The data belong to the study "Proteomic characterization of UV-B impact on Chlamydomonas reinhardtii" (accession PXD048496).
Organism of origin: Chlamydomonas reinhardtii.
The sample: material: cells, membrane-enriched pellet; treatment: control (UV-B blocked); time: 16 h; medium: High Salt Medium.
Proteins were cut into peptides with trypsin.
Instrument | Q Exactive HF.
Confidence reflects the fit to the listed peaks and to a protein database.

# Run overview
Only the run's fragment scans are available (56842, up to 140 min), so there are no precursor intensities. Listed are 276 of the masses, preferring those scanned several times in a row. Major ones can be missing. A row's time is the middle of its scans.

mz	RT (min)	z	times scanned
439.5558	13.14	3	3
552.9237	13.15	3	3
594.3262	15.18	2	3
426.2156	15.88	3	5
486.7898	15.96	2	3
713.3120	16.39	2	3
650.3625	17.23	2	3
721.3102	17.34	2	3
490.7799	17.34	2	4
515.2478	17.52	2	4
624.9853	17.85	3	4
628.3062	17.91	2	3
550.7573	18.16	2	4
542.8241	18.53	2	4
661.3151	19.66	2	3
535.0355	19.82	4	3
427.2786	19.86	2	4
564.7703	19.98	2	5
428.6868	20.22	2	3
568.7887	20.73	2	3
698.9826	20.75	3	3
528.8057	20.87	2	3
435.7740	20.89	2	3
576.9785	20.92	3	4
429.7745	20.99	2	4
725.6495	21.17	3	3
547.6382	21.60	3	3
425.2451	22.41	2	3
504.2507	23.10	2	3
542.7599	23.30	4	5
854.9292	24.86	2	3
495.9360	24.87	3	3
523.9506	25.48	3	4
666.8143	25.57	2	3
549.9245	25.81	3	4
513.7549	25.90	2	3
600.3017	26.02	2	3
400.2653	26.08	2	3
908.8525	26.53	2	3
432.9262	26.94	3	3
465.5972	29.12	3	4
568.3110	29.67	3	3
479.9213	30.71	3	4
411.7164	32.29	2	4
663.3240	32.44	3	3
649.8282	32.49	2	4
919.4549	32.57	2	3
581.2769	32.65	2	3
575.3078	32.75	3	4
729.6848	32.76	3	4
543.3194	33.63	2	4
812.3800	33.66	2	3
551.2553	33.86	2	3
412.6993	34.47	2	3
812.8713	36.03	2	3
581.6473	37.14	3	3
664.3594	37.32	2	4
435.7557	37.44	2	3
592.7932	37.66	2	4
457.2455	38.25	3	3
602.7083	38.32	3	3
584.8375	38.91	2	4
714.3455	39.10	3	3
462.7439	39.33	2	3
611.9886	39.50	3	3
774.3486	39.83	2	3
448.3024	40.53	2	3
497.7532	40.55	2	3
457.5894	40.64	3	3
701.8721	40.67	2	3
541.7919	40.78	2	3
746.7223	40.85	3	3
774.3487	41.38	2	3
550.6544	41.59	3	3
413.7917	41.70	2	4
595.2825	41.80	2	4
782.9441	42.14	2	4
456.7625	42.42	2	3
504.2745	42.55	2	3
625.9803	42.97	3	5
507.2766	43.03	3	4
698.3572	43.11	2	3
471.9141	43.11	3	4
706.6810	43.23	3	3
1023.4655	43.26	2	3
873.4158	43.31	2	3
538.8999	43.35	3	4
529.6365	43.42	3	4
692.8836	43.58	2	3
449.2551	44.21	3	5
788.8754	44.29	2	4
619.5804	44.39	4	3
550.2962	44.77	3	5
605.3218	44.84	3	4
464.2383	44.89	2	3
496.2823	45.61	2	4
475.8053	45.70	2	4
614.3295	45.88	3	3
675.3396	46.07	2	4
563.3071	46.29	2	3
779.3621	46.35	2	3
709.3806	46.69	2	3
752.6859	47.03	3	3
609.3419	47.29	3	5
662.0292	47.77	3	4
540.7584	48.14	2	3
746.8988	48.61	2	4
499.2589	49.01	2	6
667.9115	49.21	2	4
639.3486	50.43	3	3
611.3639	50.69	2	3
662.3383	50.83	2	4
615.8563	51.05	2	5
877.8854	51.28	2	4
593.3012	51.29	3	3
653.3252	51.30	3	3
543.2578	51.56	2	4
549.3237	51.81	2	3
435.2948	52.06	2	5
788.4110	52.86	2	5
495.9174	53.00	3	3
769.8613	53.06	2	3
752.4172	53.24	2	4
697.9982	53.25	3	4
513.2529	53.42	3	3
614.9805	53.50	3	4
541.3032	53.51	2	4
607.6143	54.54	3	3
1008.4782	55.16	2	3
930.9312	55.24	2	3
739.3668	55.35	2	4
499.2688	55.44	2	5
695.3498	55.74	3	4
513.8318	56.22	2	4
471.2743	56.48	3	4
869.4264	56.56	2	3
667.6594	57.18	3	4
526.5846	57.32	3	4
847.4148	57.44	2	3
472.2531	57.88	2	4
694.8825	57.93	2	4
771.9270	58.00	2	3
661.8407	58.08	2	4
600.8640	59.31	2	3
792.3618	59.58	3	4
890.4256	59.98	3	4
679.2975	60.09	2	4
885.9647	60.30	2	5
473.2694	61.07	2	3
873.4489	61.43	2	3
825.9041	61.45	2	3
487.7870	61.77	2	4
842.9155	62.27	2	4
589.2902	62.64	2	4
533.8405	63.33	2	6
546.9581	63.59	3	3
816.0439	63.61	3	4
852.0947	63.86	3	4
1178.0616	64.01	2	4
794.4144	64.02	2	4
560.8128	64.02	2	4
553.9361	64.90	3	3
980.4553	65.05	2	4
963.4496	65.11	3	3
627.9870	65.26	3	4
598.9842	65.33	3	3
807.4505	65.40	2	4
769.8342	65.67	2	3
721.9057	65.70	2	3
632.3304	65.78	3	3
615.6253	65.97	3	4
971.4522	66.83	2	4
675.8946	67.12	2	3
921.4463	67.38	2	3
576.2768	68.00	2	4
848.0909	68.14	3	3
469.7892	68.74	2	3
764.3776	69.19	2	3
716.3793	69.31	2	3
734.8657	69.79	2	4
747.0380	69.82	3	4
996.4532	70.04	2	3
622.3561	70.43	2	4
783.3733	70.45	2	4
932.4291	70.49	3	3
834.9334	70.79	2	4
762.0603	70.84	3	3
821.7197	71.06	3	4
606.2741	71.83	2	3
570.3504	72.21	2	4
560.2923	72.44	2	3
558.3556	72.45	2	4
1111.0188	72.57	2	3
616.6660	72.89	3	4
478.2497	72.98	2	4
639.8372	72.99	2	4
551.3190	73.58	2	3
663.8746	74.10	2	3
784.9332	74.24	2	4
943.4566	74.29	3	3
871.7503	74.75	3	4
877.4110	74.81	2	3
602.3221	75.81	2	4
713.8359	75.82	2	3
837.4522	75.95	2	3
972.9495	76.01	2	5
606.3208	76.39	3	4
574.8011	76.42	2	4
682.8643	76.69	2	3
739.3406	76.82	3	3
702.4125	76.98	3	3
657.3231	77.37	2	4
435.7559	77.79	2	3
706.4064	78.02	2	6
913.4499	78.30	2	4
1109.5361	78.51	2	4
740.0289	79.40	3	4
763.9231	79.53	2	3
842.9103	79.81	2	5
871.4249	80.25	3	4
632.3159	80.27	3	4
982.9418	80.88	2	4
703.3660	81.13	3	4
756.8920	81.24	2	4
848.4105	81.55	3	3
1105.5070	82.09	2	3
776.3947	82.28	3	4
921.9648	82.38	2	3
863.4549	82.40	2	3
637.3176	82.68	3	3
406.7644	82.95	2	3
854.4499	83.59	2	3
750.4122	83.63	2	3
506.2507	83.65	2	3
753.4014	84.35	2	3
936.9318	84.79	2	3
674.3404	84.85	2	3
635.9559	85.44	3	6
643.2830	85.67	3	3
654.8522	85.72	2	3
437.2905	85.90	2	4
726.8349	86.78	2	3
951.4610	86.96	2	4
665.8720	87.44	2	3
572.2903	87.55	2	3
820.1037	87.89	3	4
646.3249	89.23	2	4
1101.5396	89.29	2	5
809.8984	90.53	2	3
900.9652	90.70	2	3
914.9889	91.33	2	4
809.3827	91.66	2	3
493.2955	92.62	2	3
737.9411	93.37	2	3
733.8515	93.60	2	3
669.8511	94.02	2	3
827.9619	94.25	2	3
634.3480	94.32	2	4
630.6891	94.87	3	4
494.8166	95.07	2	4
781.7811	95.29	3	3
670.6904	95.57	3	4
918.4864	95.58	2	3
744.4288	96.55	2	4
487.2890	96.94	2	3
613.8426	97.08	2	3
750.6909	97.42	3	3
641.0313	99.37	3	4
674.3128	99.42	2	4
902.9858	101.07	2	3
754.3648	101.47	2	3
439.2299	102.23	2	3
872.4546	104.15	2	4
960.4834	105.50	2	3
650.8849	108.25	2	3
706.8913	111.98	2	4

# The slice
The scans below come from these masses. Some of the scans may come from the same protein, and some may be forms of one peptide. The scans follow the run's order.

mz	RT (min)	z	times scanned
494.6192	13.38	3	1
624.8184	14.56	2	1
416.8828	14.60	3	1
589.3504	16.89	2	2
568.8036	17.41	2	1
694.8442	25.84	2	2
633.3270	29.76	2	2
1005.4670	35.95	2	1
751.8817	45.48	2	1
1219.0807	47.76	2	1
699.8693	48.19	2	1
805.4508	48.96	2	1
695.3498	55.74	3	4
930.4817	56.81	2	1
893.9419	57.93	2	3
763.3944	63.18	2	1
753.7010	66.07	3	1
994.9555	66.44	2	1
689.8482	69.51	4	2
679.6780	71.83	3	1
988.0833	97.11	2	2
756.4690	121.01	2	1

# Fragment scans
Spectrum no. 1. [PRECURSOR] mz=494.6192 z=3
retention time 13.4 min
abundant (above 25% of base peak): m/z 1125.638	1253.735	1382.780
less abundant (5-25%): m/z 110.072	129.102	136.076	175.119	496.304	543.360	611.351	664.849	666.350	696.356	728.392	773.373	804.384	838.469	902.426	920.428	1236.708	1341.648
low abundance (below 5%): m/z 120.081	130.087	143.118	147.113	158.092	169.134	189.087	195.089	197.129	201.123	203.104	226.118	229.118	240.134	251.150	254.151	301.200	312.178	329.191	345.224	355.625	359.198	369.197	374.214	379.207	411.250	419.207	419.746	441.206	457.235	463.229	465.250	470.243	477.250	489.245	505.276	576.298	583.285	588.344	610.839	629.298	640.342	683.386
Shortlist:
- VEKPVRDDVVGLR (confidence 0.98)
Assigned peaks:
| m/z | ion |
|---|---|
| 1125.638 | y10 |
| 1253.735 | y11 |
| 1382.780 | y12 |
| 175.119 | y1 |
| 1236.708 | y11-NH3 |
| 543.360 | y5 |
| 583.285 | internal PVRDD |
| 201.123 | a2 |
| 169.134 | internal PV-CO |
| 683.386 | y12-NH3²⁺ |
| 470.243 | b8²⁺ |
| 345.224 | y3 |
| 197.129 | internal PV |
| 158.092 | y1-NH3 |
| 229.118 | b2 |

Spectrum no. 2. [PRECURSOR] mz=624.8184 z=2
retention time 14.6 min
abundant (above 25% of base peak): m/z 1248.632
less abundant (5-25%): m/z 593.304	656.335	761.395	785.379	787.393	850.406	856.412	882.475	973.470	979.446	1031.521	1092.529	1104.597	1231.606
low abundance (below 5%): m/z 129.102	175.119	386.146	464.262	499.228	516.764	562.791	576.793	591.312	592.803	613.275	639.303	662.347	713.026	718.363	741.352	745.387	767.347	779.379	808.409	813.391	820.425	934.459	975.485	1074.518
Shortlist:
- RLEAADEAFAR (confidence 0.99)
Assigned peaks:
| m/z | ion |
|---|---|
| 1248.632 | precursor |
| 1092.529 | y10 |
| 856.412 | b8 |
| 979.446 | y9 |
| 656.335 | b6 |
| 593.304 | y5 |
| 785.379 | b7 |
| 850.406 | y8 |
| 1074.518 | b10 |
| 175.119 | y1 |
| 464.262 | y4 |
| 639.303 | b6-NH3 |

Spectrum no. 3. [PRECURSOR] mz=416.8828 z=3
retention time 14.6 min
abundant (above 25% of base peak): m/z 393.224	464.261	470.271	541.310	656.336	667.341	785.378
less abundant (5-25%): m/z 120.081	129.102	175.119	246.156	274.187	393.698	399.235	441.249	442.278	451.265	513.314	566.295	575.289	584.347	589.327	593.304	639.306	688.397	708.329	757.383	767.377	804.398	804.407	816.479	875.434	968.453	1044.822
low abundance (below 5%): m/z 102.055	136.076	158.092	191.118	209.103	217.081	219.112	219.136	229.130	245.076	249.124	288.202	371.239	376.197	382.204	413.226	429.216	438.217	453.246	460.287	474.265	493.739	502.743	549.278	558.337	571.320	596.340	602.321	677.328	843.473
Same neutral mass as scan 2, in a different charge state and at about the same time. The peaks in common include scan 2's b6, b7, y1, y4 and y5.
Shortlist:
- RLEAADEAFAR (confidence 0.99)
Assigned peaks:
| m/z | ion |
|---|---|
| 656.336 | b6 |
| 470.271 | b4 |
| 464.261 | y4 |
| 393.224 | y3 |
| 785.378 | b7 |
| 541.310 | b5 |
| 399.235 | b3 |
| 593.304 | y5 |
| 708.329 | y6 |
| 513.314 | a5 |
| 575.289 | y5-H2O |
| 757.383 | a7 |
| 175.119 | y1 |
| 246.156 | y2 |
| 442.278 | a4 |
| 120.081 | immonium F |
| 639.306 | b6-NH3 |
| 371.239 | a3 |
| 229.130 | y2-NH3 |
| 376.197 | y3-NH3 |
| 245.076 | internal DE |
| 102.055 | immonium E |
| 219.112 | internal AF |
| 158.092 | y1-NH3 |
| 217.081 | internal DE-CO |
| 191.118 | b3-H2O²⁺ |
| 382.204 | b3-NH3 |
| 453.246 | b4-NH3 |

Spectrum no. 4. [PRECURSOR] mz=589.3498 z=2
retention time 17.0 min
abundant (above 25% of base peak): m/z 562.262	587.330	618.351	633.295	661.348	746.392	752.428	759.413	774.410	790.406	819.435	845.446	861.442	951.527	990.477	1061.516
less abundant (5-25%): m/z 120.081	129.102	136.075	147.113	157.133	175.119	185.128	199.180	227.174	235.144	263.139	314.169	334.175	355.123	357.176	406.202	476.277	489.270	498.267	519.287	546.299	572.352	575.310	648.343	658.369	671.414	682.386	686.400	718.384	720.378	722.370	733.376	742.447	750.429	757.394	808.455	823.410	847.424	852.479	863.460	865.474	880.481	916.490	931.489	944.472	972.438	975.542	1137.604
Shortlist:
- LLAQYLSNKK (confidence 0.90)
Assigned peaks:
| m/z | ion |
|---|---|
| 951.527 | y8 |
| 752.428 | y6 |
| 880.481 | y7 |
| 863.460 | y7-NH3 |
| 129.102 | y1-H2O |
| 476.277 | y4 |
| 199.180 | a2 |
| 136.075 | immonium Y |
| 227.174 | b2 |
| 147.113 | y1 |

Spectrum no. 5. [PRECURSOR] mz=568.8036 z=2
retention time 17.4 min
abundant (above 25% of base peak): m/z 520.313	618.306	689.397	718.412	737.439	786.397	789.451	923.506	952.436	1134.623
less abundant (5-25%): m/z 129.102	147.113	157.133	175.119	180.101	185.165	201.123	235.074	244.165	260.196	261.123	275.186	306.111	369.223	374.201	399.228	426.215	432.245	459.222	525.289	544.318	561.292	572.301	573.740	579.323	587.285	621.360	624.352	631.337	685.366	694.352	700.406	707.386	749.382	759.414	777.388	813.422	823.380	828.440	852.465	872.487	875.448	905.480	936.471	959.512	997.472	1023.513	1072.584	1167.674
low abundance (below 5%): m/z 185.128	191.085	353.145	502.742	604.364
Shortlist:
- LSM[+15.9949]APTPYIK (confidence 0.99)
Assigned peaks:
| m/z | ion |
|---|---|
| 718.412 | y6 |
| 520.313 | y4 |
| 789.451 | y7 |
| 959.512 | y9-CH4SO |
| 700.406 | y6-H2O |
| 1023.513 | y9 |
| 201.123 | b2 |
| 872.487 | y8-CH4SO |
| 129.102 | y1-H2O |
| 459.222 | internal PTPY |
| 621.360 | y5 |
| 147.113 | y1 |
| 306.111 | internal SM[+15.9949]A |
| 260.196 | y2 |

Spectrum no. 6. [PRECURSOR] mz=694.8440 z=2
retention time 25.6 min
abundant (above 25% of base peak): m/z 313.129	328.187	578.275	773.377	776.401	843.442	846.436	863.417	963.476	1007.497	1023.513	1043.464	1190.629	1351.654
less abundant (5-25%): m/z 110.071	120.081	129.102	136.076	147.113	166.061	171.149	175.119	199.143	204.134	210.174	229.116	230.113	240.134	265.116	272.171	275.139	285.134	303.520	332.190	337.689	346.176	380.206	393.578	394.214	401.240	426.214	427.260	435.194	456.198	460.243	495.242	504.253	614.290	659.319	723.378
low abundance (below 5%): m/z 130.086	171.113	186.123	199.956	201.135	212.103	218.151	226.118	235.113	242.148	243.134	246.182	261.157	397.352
Shortlist:
- [+27.9949]-HFLSTVTDQQGK (confidence 0.90)
Assigned peaks:
| m/z | ion |
|---|---|
| 963.476 | y9 |
| 313.129 | b2 |
| 426.214 | b3 |
| 166.061 | b1 |
| 614.290 | b5 |
| 285.134 | a2 |
| 495.242 | b4-H2O |
| 129.102 | y1-H2O |
| 120.081 | immonium F |
| 147.113 | y1 |
| 332.190 | y3 |
| 110.071 | immonium H |
| 401.240 | internal LSTV |
| 204.134 | y2 |
| 130.086 | y1-NH3 |
| 186.123 | y2-H2O |

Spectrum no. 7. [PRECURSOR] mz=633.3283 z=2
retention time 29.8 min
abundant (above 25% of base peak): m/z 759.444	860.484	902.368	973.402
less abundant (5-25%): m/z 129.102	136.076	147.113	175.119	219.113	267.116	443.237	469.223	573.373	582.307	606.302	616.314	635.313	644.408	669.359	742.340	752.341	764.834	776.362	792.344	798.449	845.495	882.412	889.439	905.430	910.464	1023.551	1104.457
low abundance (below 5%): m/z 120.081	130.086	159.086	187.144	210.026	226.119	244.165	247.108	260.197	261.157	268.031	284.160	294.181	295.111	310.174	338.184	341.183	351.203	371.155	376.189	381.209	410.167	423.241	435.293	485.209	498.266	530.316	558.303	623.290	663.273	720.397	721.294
Shortlist:
- GANYTDAATLIR (confidence 0.99)
Assigned peaks:
| m/z | ion |
|---|---|
| 860.484 | y8 |
| 759.444 | y7 |
| 644.408 | y6 |
| 1023.551 | y9 |
| 136.076 | immonium Y |
| 175.119 | y1 |
| 573.373 | y5 |
Likely also present: YMAC[+57.0215]C[+57.0215]LMYR [z=2] - b2 295.111, y2 338.184, y3 469.223, y4 582.307, y5 742.340, y6 902.368, y7 973.402

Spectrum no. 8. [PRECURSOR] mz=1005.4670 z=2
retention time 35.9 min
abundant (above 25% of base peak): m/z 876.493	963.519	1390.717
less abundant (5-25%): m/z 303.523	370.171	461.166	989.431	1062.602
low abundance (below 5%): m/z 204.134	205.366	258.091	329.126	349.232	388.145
Shortlist:
- ATDDTDPC[+57.0215]AVSPGTYVAIR with an M+1 precursor (confidence 0.60)
Assigned peaks:
| m/z | ion |
|---|---|
| 1390.717 | y13 |
| 963.519 | y9 |
| 876.493 | y8 |
| 1062.602 | y10 |
| 329.126 | internal PC[+57.0215]A |
| 258.091 | internal PC[+57.0215] |

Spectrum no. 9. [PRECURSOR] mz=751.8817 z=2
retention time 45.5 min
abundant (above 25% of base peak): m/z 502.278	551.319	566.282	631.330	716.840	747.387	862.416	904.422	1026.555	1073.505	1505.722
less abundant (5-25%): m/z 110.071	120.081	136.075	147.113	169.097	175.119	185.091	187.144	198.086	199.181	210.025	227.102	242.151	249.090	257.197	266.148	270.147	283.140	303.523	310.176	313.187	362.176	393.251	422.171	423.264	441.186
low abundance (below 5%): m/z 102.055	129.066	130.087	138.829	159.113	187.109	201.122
Shortlist:
- M[+15.9949]TLDYAQIQIYK (confidence 0.99)
Assigned peaks:
| m/z | ion |
|---|---|
| 1026.555 | y8 |
| 551.319 | y4 |
| 310.176 | y2 |
| 249.090 | b2 |
| 362.176 | b3 |
| 423.264 | y3 |
| 147.113 | y1 |
| 136.075 | immonium Y |
| 185.091 | b2-CH4SO |
| 313.187 | internal AQI |
| 130.087 | y1-NH3 |

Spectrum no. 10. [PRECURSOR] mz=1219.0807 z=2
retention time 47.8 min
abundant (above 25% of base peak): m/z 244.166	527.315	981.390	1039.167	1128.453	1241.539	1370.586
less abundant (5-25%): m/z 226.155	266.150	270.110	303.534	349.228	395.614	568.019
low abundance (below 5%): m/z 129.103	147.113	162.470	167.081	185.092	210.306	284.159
Shortlist:
- [+42.0106]-AEETANEHGFIETAPDGVPSVPK (confidence 0.90)
Assigned peaks:
| m/z | ion |
|---|---|
| 1241.539 | b11 |
| 1128.453 | b10 |
| 527.315 | y5 |
| 1370.586 | b12 |
| 981.390 | b9 |
| 244.166 | y2 |
| 270.110 | internal PDG |
| 266.150 | internal VPS-H2O |
| 226.155 | y2-H2O |
| 284.159 | internal VPS |
| 185.092 | internal PS |
| 147.113 | y1 |
| 167.081 | internal PS-H2O |
| 129.103 | y1-H2O |

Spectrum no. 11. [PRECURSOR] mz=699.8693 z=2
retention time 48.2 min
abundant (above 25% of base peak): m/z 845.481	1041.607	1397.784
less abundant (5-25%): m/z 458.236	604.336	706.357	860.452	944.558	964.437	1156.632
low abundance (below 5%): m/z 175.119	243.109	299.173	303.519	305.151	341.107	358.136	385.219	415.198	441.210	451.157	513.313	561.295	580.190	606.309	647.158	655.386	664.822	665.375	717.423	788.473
Shortlist:
- NQDPVGALSSALAR (confidence 0.99)
Assigned peaks:
| m/z | ion |
|---|---|
| 1041.607 | y11 |
| 845.481 | y9 |
| 1156.632 | y12 |
| 604.336 | y6 |
| 944.558 | y10 |
| 788.473 | y8 |
| 717.423 | y7 |
| 358.136 | b3 |
| 175.119 | y1 |
| 243.109 | b2 |
| 341.107 | b3-NH3 |

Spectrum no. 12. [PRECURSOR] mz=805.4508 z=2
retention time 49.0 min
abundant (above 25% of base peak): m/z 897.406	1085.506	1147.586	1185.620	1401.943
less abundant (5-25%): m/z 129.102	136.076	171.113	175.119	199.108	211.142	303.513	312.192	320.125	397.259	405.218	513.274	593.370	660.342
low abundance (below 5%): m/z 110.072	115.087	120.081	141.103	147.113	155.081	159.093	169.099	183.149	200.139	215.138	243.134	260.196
Shortlist:
- TPLLDTVNYPVHLK (confidence 0.99)
Assigned peaks:
| m/z | ion |
|---|---|
| 1185.620 | y10 |
| 593.370 | y5 |
| 397.259 | y3 |
| 312.192 | b3 |
| 199.108 | b2 |
| 136.076 | immonium Y |
| 129.102 | y1-H2O |
| 171.113 | a2 |
| 260.196 | y2 |
| 147.113 | y1 |
| 110.072 | immonium H |

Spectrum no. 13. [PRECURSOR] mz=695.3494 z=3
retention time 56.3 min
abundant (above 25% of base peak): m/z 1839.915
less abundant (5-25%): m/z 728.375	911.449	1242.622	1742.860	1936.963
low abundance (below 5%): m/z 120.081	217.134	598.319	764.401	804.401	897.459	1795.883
Shortlist:
- FPPGTEGRPFAYFVQTGGR (confidence 0.90)
Assigned peaks:
| m/z | ion |
|---|---|
| 1839.915 | y17 |
| 1242.622 | y11 |
| 1742.860 | y16 |
| 911.449 | y17-H2O²⁺ |
| 1936.963 | y18 |
| 728.375 | y13²⁺ |
| 1795.883 | b16 |
| 764.401 | y7 |
| 217.134 | a2 |
| 120.081 | immonium F |

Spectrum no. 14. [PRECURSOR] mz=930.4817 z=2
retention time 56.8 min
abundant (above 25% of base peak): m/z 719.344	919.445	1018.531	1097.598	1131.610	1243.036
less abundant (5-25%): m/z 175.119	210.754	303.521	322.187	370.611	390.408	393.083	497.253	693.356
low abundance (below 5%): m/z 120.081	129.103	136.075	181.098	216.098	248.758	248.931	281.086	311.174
Shortlist:
- SAGLSANQLVTVPGAGDFR (confidence 0.90)
Assigned peaks:
| m/z | ion |
|---|---|
| 1131.610 | y11 |
| 719.344 | y7 |
| 1018.531 | y10 |
| 322.187 | y2 |
| 175.119 | y1 |
| 311.174 | b4-H2O |
| 216.098 | b3 |
| 120.081 | immonium F |

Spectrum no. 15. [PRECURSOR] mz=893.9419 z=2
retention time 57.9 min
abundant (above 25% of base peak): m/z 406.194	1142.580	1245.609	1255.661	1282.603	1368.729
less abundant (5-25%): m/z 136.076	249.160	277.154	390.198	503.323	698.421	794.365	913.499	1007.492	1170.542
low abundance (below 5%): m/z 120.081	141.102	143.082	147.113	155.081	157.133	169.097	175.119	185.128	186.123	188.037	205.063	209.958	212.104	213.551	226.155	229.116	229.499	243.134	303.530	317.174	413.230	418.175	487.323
Shortlist:
- YIEVFESTEADLATAK (confidence 0.90)
Assigned peaks:
| m/z | ion |
|---|---|
| 1282.603 | y12 |
| 406.194 | b3 |
| 249.160 | a2 |
| 277.154 | b2 |
| 503.323 | y5 |
| 136.076 | immonium Y |
| 120.081 | immonium F |
| 147.113 | y1 |
Likely also present: GM[+15.9949]NVLLNDTNPLALER [z=2] - y1 175.119, b2 205.063, b4 418.175, y6 698.421, y10 1142.580, y11 1255.661

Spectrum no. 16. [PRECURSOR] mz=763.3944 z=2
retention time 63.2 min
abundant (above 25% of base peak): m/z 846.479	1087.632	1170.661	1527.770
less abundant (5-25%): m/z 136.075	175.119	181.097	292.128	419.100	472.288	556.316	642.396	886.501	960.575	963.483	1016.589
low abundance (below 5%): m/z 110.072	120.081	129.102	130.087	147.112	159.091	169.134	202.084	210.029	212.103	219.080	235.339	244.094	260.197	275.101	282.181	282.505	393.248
Shortlist:
- YQM[+15.9949]AGLGFGLPLSR (confidence 0.99)
Assigned peaks:
| m/z | ion |
|---|---|
| 846.479 | y8 |
| 1087.632 | y11 |
| 1170.661 | y12-CH4SO |
| 1016.589 | y10 |
| 472.288 | y4 |
| 642.396 | y6 |
| 292.128 | b2 |
| 175.119 | y1 |
| 136.075 | immonium Y |
| 275.101 | b2-NH3 |
| 120.081 | immonium F |
| 219.080 | internal M[+15.9949]A |

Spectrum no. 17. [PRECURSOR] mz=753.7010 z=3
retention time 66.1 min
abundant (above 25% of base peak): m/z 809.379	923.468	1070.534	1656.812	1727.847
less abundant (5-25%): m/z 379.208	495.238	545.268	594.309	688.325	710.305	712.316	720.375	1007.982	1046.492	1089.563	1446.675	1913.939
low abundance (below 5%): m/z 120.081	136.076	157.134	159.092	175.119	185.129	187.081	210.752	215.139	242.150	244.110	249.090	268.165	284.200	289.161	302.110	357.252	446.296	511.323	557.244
Shortlist:
- GWTWAPLAEGEAASEEERIR with an M+1 precursor (confidence 0.85)
Assigned peaks:
| m/z | ion |
|---|---|
| 1656.812 | y15 |
| 1727.847 | y16 |
| 1913.939 | y17 |
| 1446.675 | y13 |
| 1007.982 | y18²⁺ |
| 688.325 | y12²⁺ |
| 175.119 | y1 |
| 185.129 | internal LA |
| 159.092 | immonium W |
| 157.134 | internal LA-CO |
| 244.110 | b2 |

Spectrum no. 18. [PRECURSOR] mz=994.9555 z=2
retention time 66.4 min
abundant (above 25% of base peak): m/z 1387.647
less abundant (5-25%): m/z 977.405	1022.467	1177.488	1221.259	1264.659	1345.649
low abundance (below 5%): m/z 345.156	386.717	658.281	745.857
Shortlist:
- GWTWAPLAEGEAASEEER (confidence 0.60)
Assigned peaks:
| m/z | ion |
|---|---|
| 1387.647 | y13 |
| 1177.488 | y11 |
| 977.405 | y9 |
| 345.156 | b3 |

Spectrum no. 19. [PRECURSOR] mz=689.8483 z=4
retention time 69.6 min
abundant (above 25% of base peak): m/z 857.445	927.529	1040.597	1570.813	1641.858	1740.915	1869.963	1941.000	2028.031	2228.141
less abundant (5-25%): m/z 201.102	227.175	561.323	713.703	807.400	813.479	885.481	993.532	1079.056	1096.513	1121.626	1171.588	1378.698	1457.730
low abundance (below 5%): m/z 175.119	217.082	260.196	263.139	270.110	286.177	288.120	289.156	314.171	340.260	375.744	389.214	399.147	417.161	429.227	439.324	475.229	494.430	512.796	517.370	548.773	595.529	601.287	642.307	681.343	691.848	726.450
Shortlist:
- TDAEIAQSAEVALSELRDPQKDVDR (confidence 0.99)
Assigned peaks:
| m/z | ion |
|---|---|
| 2028.031 | y18 |
| 1641.858 | y14 |
| 1740.915 | y15 |
| 1570.813 | y13 |
| 1869.963 | y16 |
| 857.445 | y7 |
| 1941.000 | y17 |
| 1457.730 | y12 |
| 314.171 | internal AEI |
| 217.082 | b2 |
| 417.161 | b4 |
| 601.287 | b6 |
| 288.120 | b3 |
| 389.214 | y3 |
| 175.119 | y1 |
| 429.227 | y7²⁺ |
| 399.147 | b4-H2O |
| 270.110 | b3-H2O |

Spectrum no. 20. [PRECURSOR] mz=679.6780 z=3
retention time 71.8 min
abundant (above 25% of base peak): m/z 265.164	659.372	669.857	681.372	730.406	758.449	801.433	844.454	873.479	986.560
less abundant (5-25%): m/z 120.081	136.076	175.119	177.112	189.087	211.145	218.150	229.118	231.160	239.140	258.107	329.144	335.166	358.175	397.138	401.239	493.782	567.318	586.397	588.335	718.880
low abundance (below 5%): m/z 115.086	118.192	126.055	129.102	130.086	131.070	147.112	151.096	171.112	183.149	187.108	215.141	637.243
Shortlist:
- STGEGYVQLDSVAAAADAIAK (confidence 0.90)
Assigned peaks:
| m/z | ion |
|---|---|
| 730.406 | y8 |
| 659.372 | y7 |
| 588.335 | y6 |
| 329.144 | internal AAAD |
| 258.107 | internal AAD |
| 136.076 | immonium Y |
| 218.150 | y2 |
| 189.087 | b2 |
| 129.102 | y1-H2O |
| 147.112 | y1 |
| 130.086 | y1-NH3 |

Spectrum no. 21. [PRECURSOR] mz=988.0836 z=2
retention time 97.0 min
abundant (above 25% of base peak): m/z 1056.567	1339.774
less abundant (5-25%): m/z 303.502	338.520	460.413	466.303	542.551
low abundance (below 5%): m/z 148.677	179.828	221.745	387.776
Shortlist:
- VAAPVVVAVLPLSEAVDVAR (confidence 0.60)
Assigned peaks:
| m/z | ion |
|---|---|
| 1056.567 | y10 |
| 1339.774 | y13 |
| 466.303 | internal PVVVA |

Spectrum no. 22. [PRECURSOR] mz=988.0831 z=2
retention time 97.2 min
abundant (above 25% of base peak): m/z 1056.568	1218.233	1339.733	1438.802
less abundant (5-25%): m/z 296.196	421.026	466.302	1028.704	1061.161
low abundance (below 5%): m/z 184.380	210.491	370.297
Shortlist:
- VAAPVVVAVLPLSEAVDVAR (confidence 0.60)
Assigned peaks:
| m/z | ion |
|---|---|
| 1438.802 | y14 |
| 1056.568 | y10 |
| 1339.733 | y13 |
| 466.302 | internal PVVVA |
| 296.196 | internal PVV |

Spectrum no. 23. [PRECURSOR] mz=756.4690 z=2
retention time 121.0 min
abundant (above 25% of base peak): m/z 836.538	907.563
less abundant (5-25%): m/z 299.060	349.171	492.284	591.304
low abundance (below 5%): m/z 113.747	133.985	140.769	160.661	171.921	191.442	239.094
Shortlist:
- [-17.0265]-QVLPALAPLLLPGAR (confidence 0.60)
Assigned peaks:
| m/z | ion |
|---|---|
| 836.538 | y8 |
| 907.563 | y9 |
| 492.284 | b5 |

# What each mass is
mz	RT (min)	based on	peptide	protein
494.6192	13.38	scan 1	VEKPVRDDVVGLR	DNA-directed RNA polymerase subunit beta (A0A2K3DJ39)
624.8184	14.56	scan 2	RLEAADEAFAR	Coatomer subunit epsilon (A8IWB5)
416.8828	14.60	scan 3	RLEAADEAFAR	Coatomer subunit epsilon (A8IWB5)
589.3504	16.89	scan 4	LLAQYLSNKK	Coatomer subunit epsilon (A8IWB5)
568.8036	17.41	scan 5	LSM[+15.9949]APTPYIK	risp
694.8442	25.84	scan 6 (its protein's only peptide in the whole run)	[+27.9949]-HFLSTVTDQQGK	GLN1 (rests on one peptide)
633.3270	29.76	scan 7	GANYTDAATLIR	DNA-directed RNA polymerase subunit beta (A0A2K3DJ39)
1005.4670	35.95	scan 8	ATDDTDPC[+57.0215]AVSPGTYVAIR with an M+1 precursor (uncertain)	Bms1-type G domain-containing protein (A0A2K3CVJ5), if the peptide is right
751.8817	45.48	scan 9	M[+15.9949]TLDYAQIQIYK	Pherophorin domain-containing protein (A0A2K3DNE7)
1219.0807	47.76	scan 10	[+42.0106]-AEETANEHGFIETAPDGVPSVPK	RRM domain-containing protein (A0A2K3CYH8)
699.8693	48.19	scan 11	NQDPVGALSSALAR	dxs
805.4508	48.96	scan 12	TPLLDTVNYPVHLK	dxs
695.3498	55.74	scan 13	FPPGTEGRPFAYFVQTGGR	risp
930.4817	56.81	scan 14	SAGLSANQLVTVPGAGDFR	Bms1-type G domain-containing protein (A0A2K3CVJ5)
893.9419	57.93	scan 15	YIEVFESTEADLATAK	RRM domain-containing protein (A0A2K3CYH8)
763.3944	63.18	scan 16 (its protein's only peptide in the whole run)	YQM[+15.9949]AGLGFGLPLSR	pdk (rests on one peptide)
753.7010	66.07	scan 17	GWTWAPLAEGEAASEEERIR with an M+1 precursor	UTP-monosaccharide-1-phosphate uridylyltransferase (A0A2K3CY14)
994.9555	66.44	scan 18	GWTWAPLAEGEAASEEER (uncertain)	UTP-monosaccharide-1-phosphate uridylyltransferase (A0A2K3CY14), if the peptide is right
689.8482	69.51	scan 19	TDAEIAQSAEVALSELRDPQKDVDR	risp
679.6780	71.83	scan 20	STGEGYVQLDSVAAAADAIAK	RRM domain-containing protein (A0A2K3CYH8)
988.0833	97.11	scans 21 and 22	VAAPVVVAVLPLSEAVDVAR (uncertain)	Bms1-type G domain-containing protein (A0A2K3CVJ5), if the peptide is right
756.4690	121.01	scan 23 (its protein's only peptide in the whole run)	[-17.0265]-QVLPALAPLLLPGAR (uncertain)	Uncharacterized protein (A0A2K3CW95), if the peptide is right (rests on one peptide)

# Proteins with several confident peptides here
- Scans 1 and 7: 2 peptides of DNA-directed RNA polymerase subunit beta (CHLRE_07g322176v5, A0A2K3DJ39). These scans cover residues 88-100 and 219-230 of its 1047 residues.
- Scans 2, 3 and 4: 2 peptides of Coatomer subunit epsilon (CHLRE_13g592450v5, A8IWB5). These scans cover residues 72-81 and 272-282 of its 288 residues.
- Scans 5, 13 and 19: 3 peptides of Cytochrome b-c1 complex subunit Rieske, mitochondrial (risp, Q8HEB4). These scans cover residues 74-83, 92-110 and 168-192 of its 262 residues.
- Scans 10, 15 and 20: 3 peptides of RRM domain-containing protein (CHLRE_14g628100v5, A0A2K3CYH8). These scans cover residues 2-24, 63-83 and 93-108 of its 546 residues.
- Scans 11 and 12: 2 peptides of 1-deoxy-D-xylulose-5-phosphate synthase (dxs, O81954). These scans cover residues 79-92 and 265-278 of its 735 residues.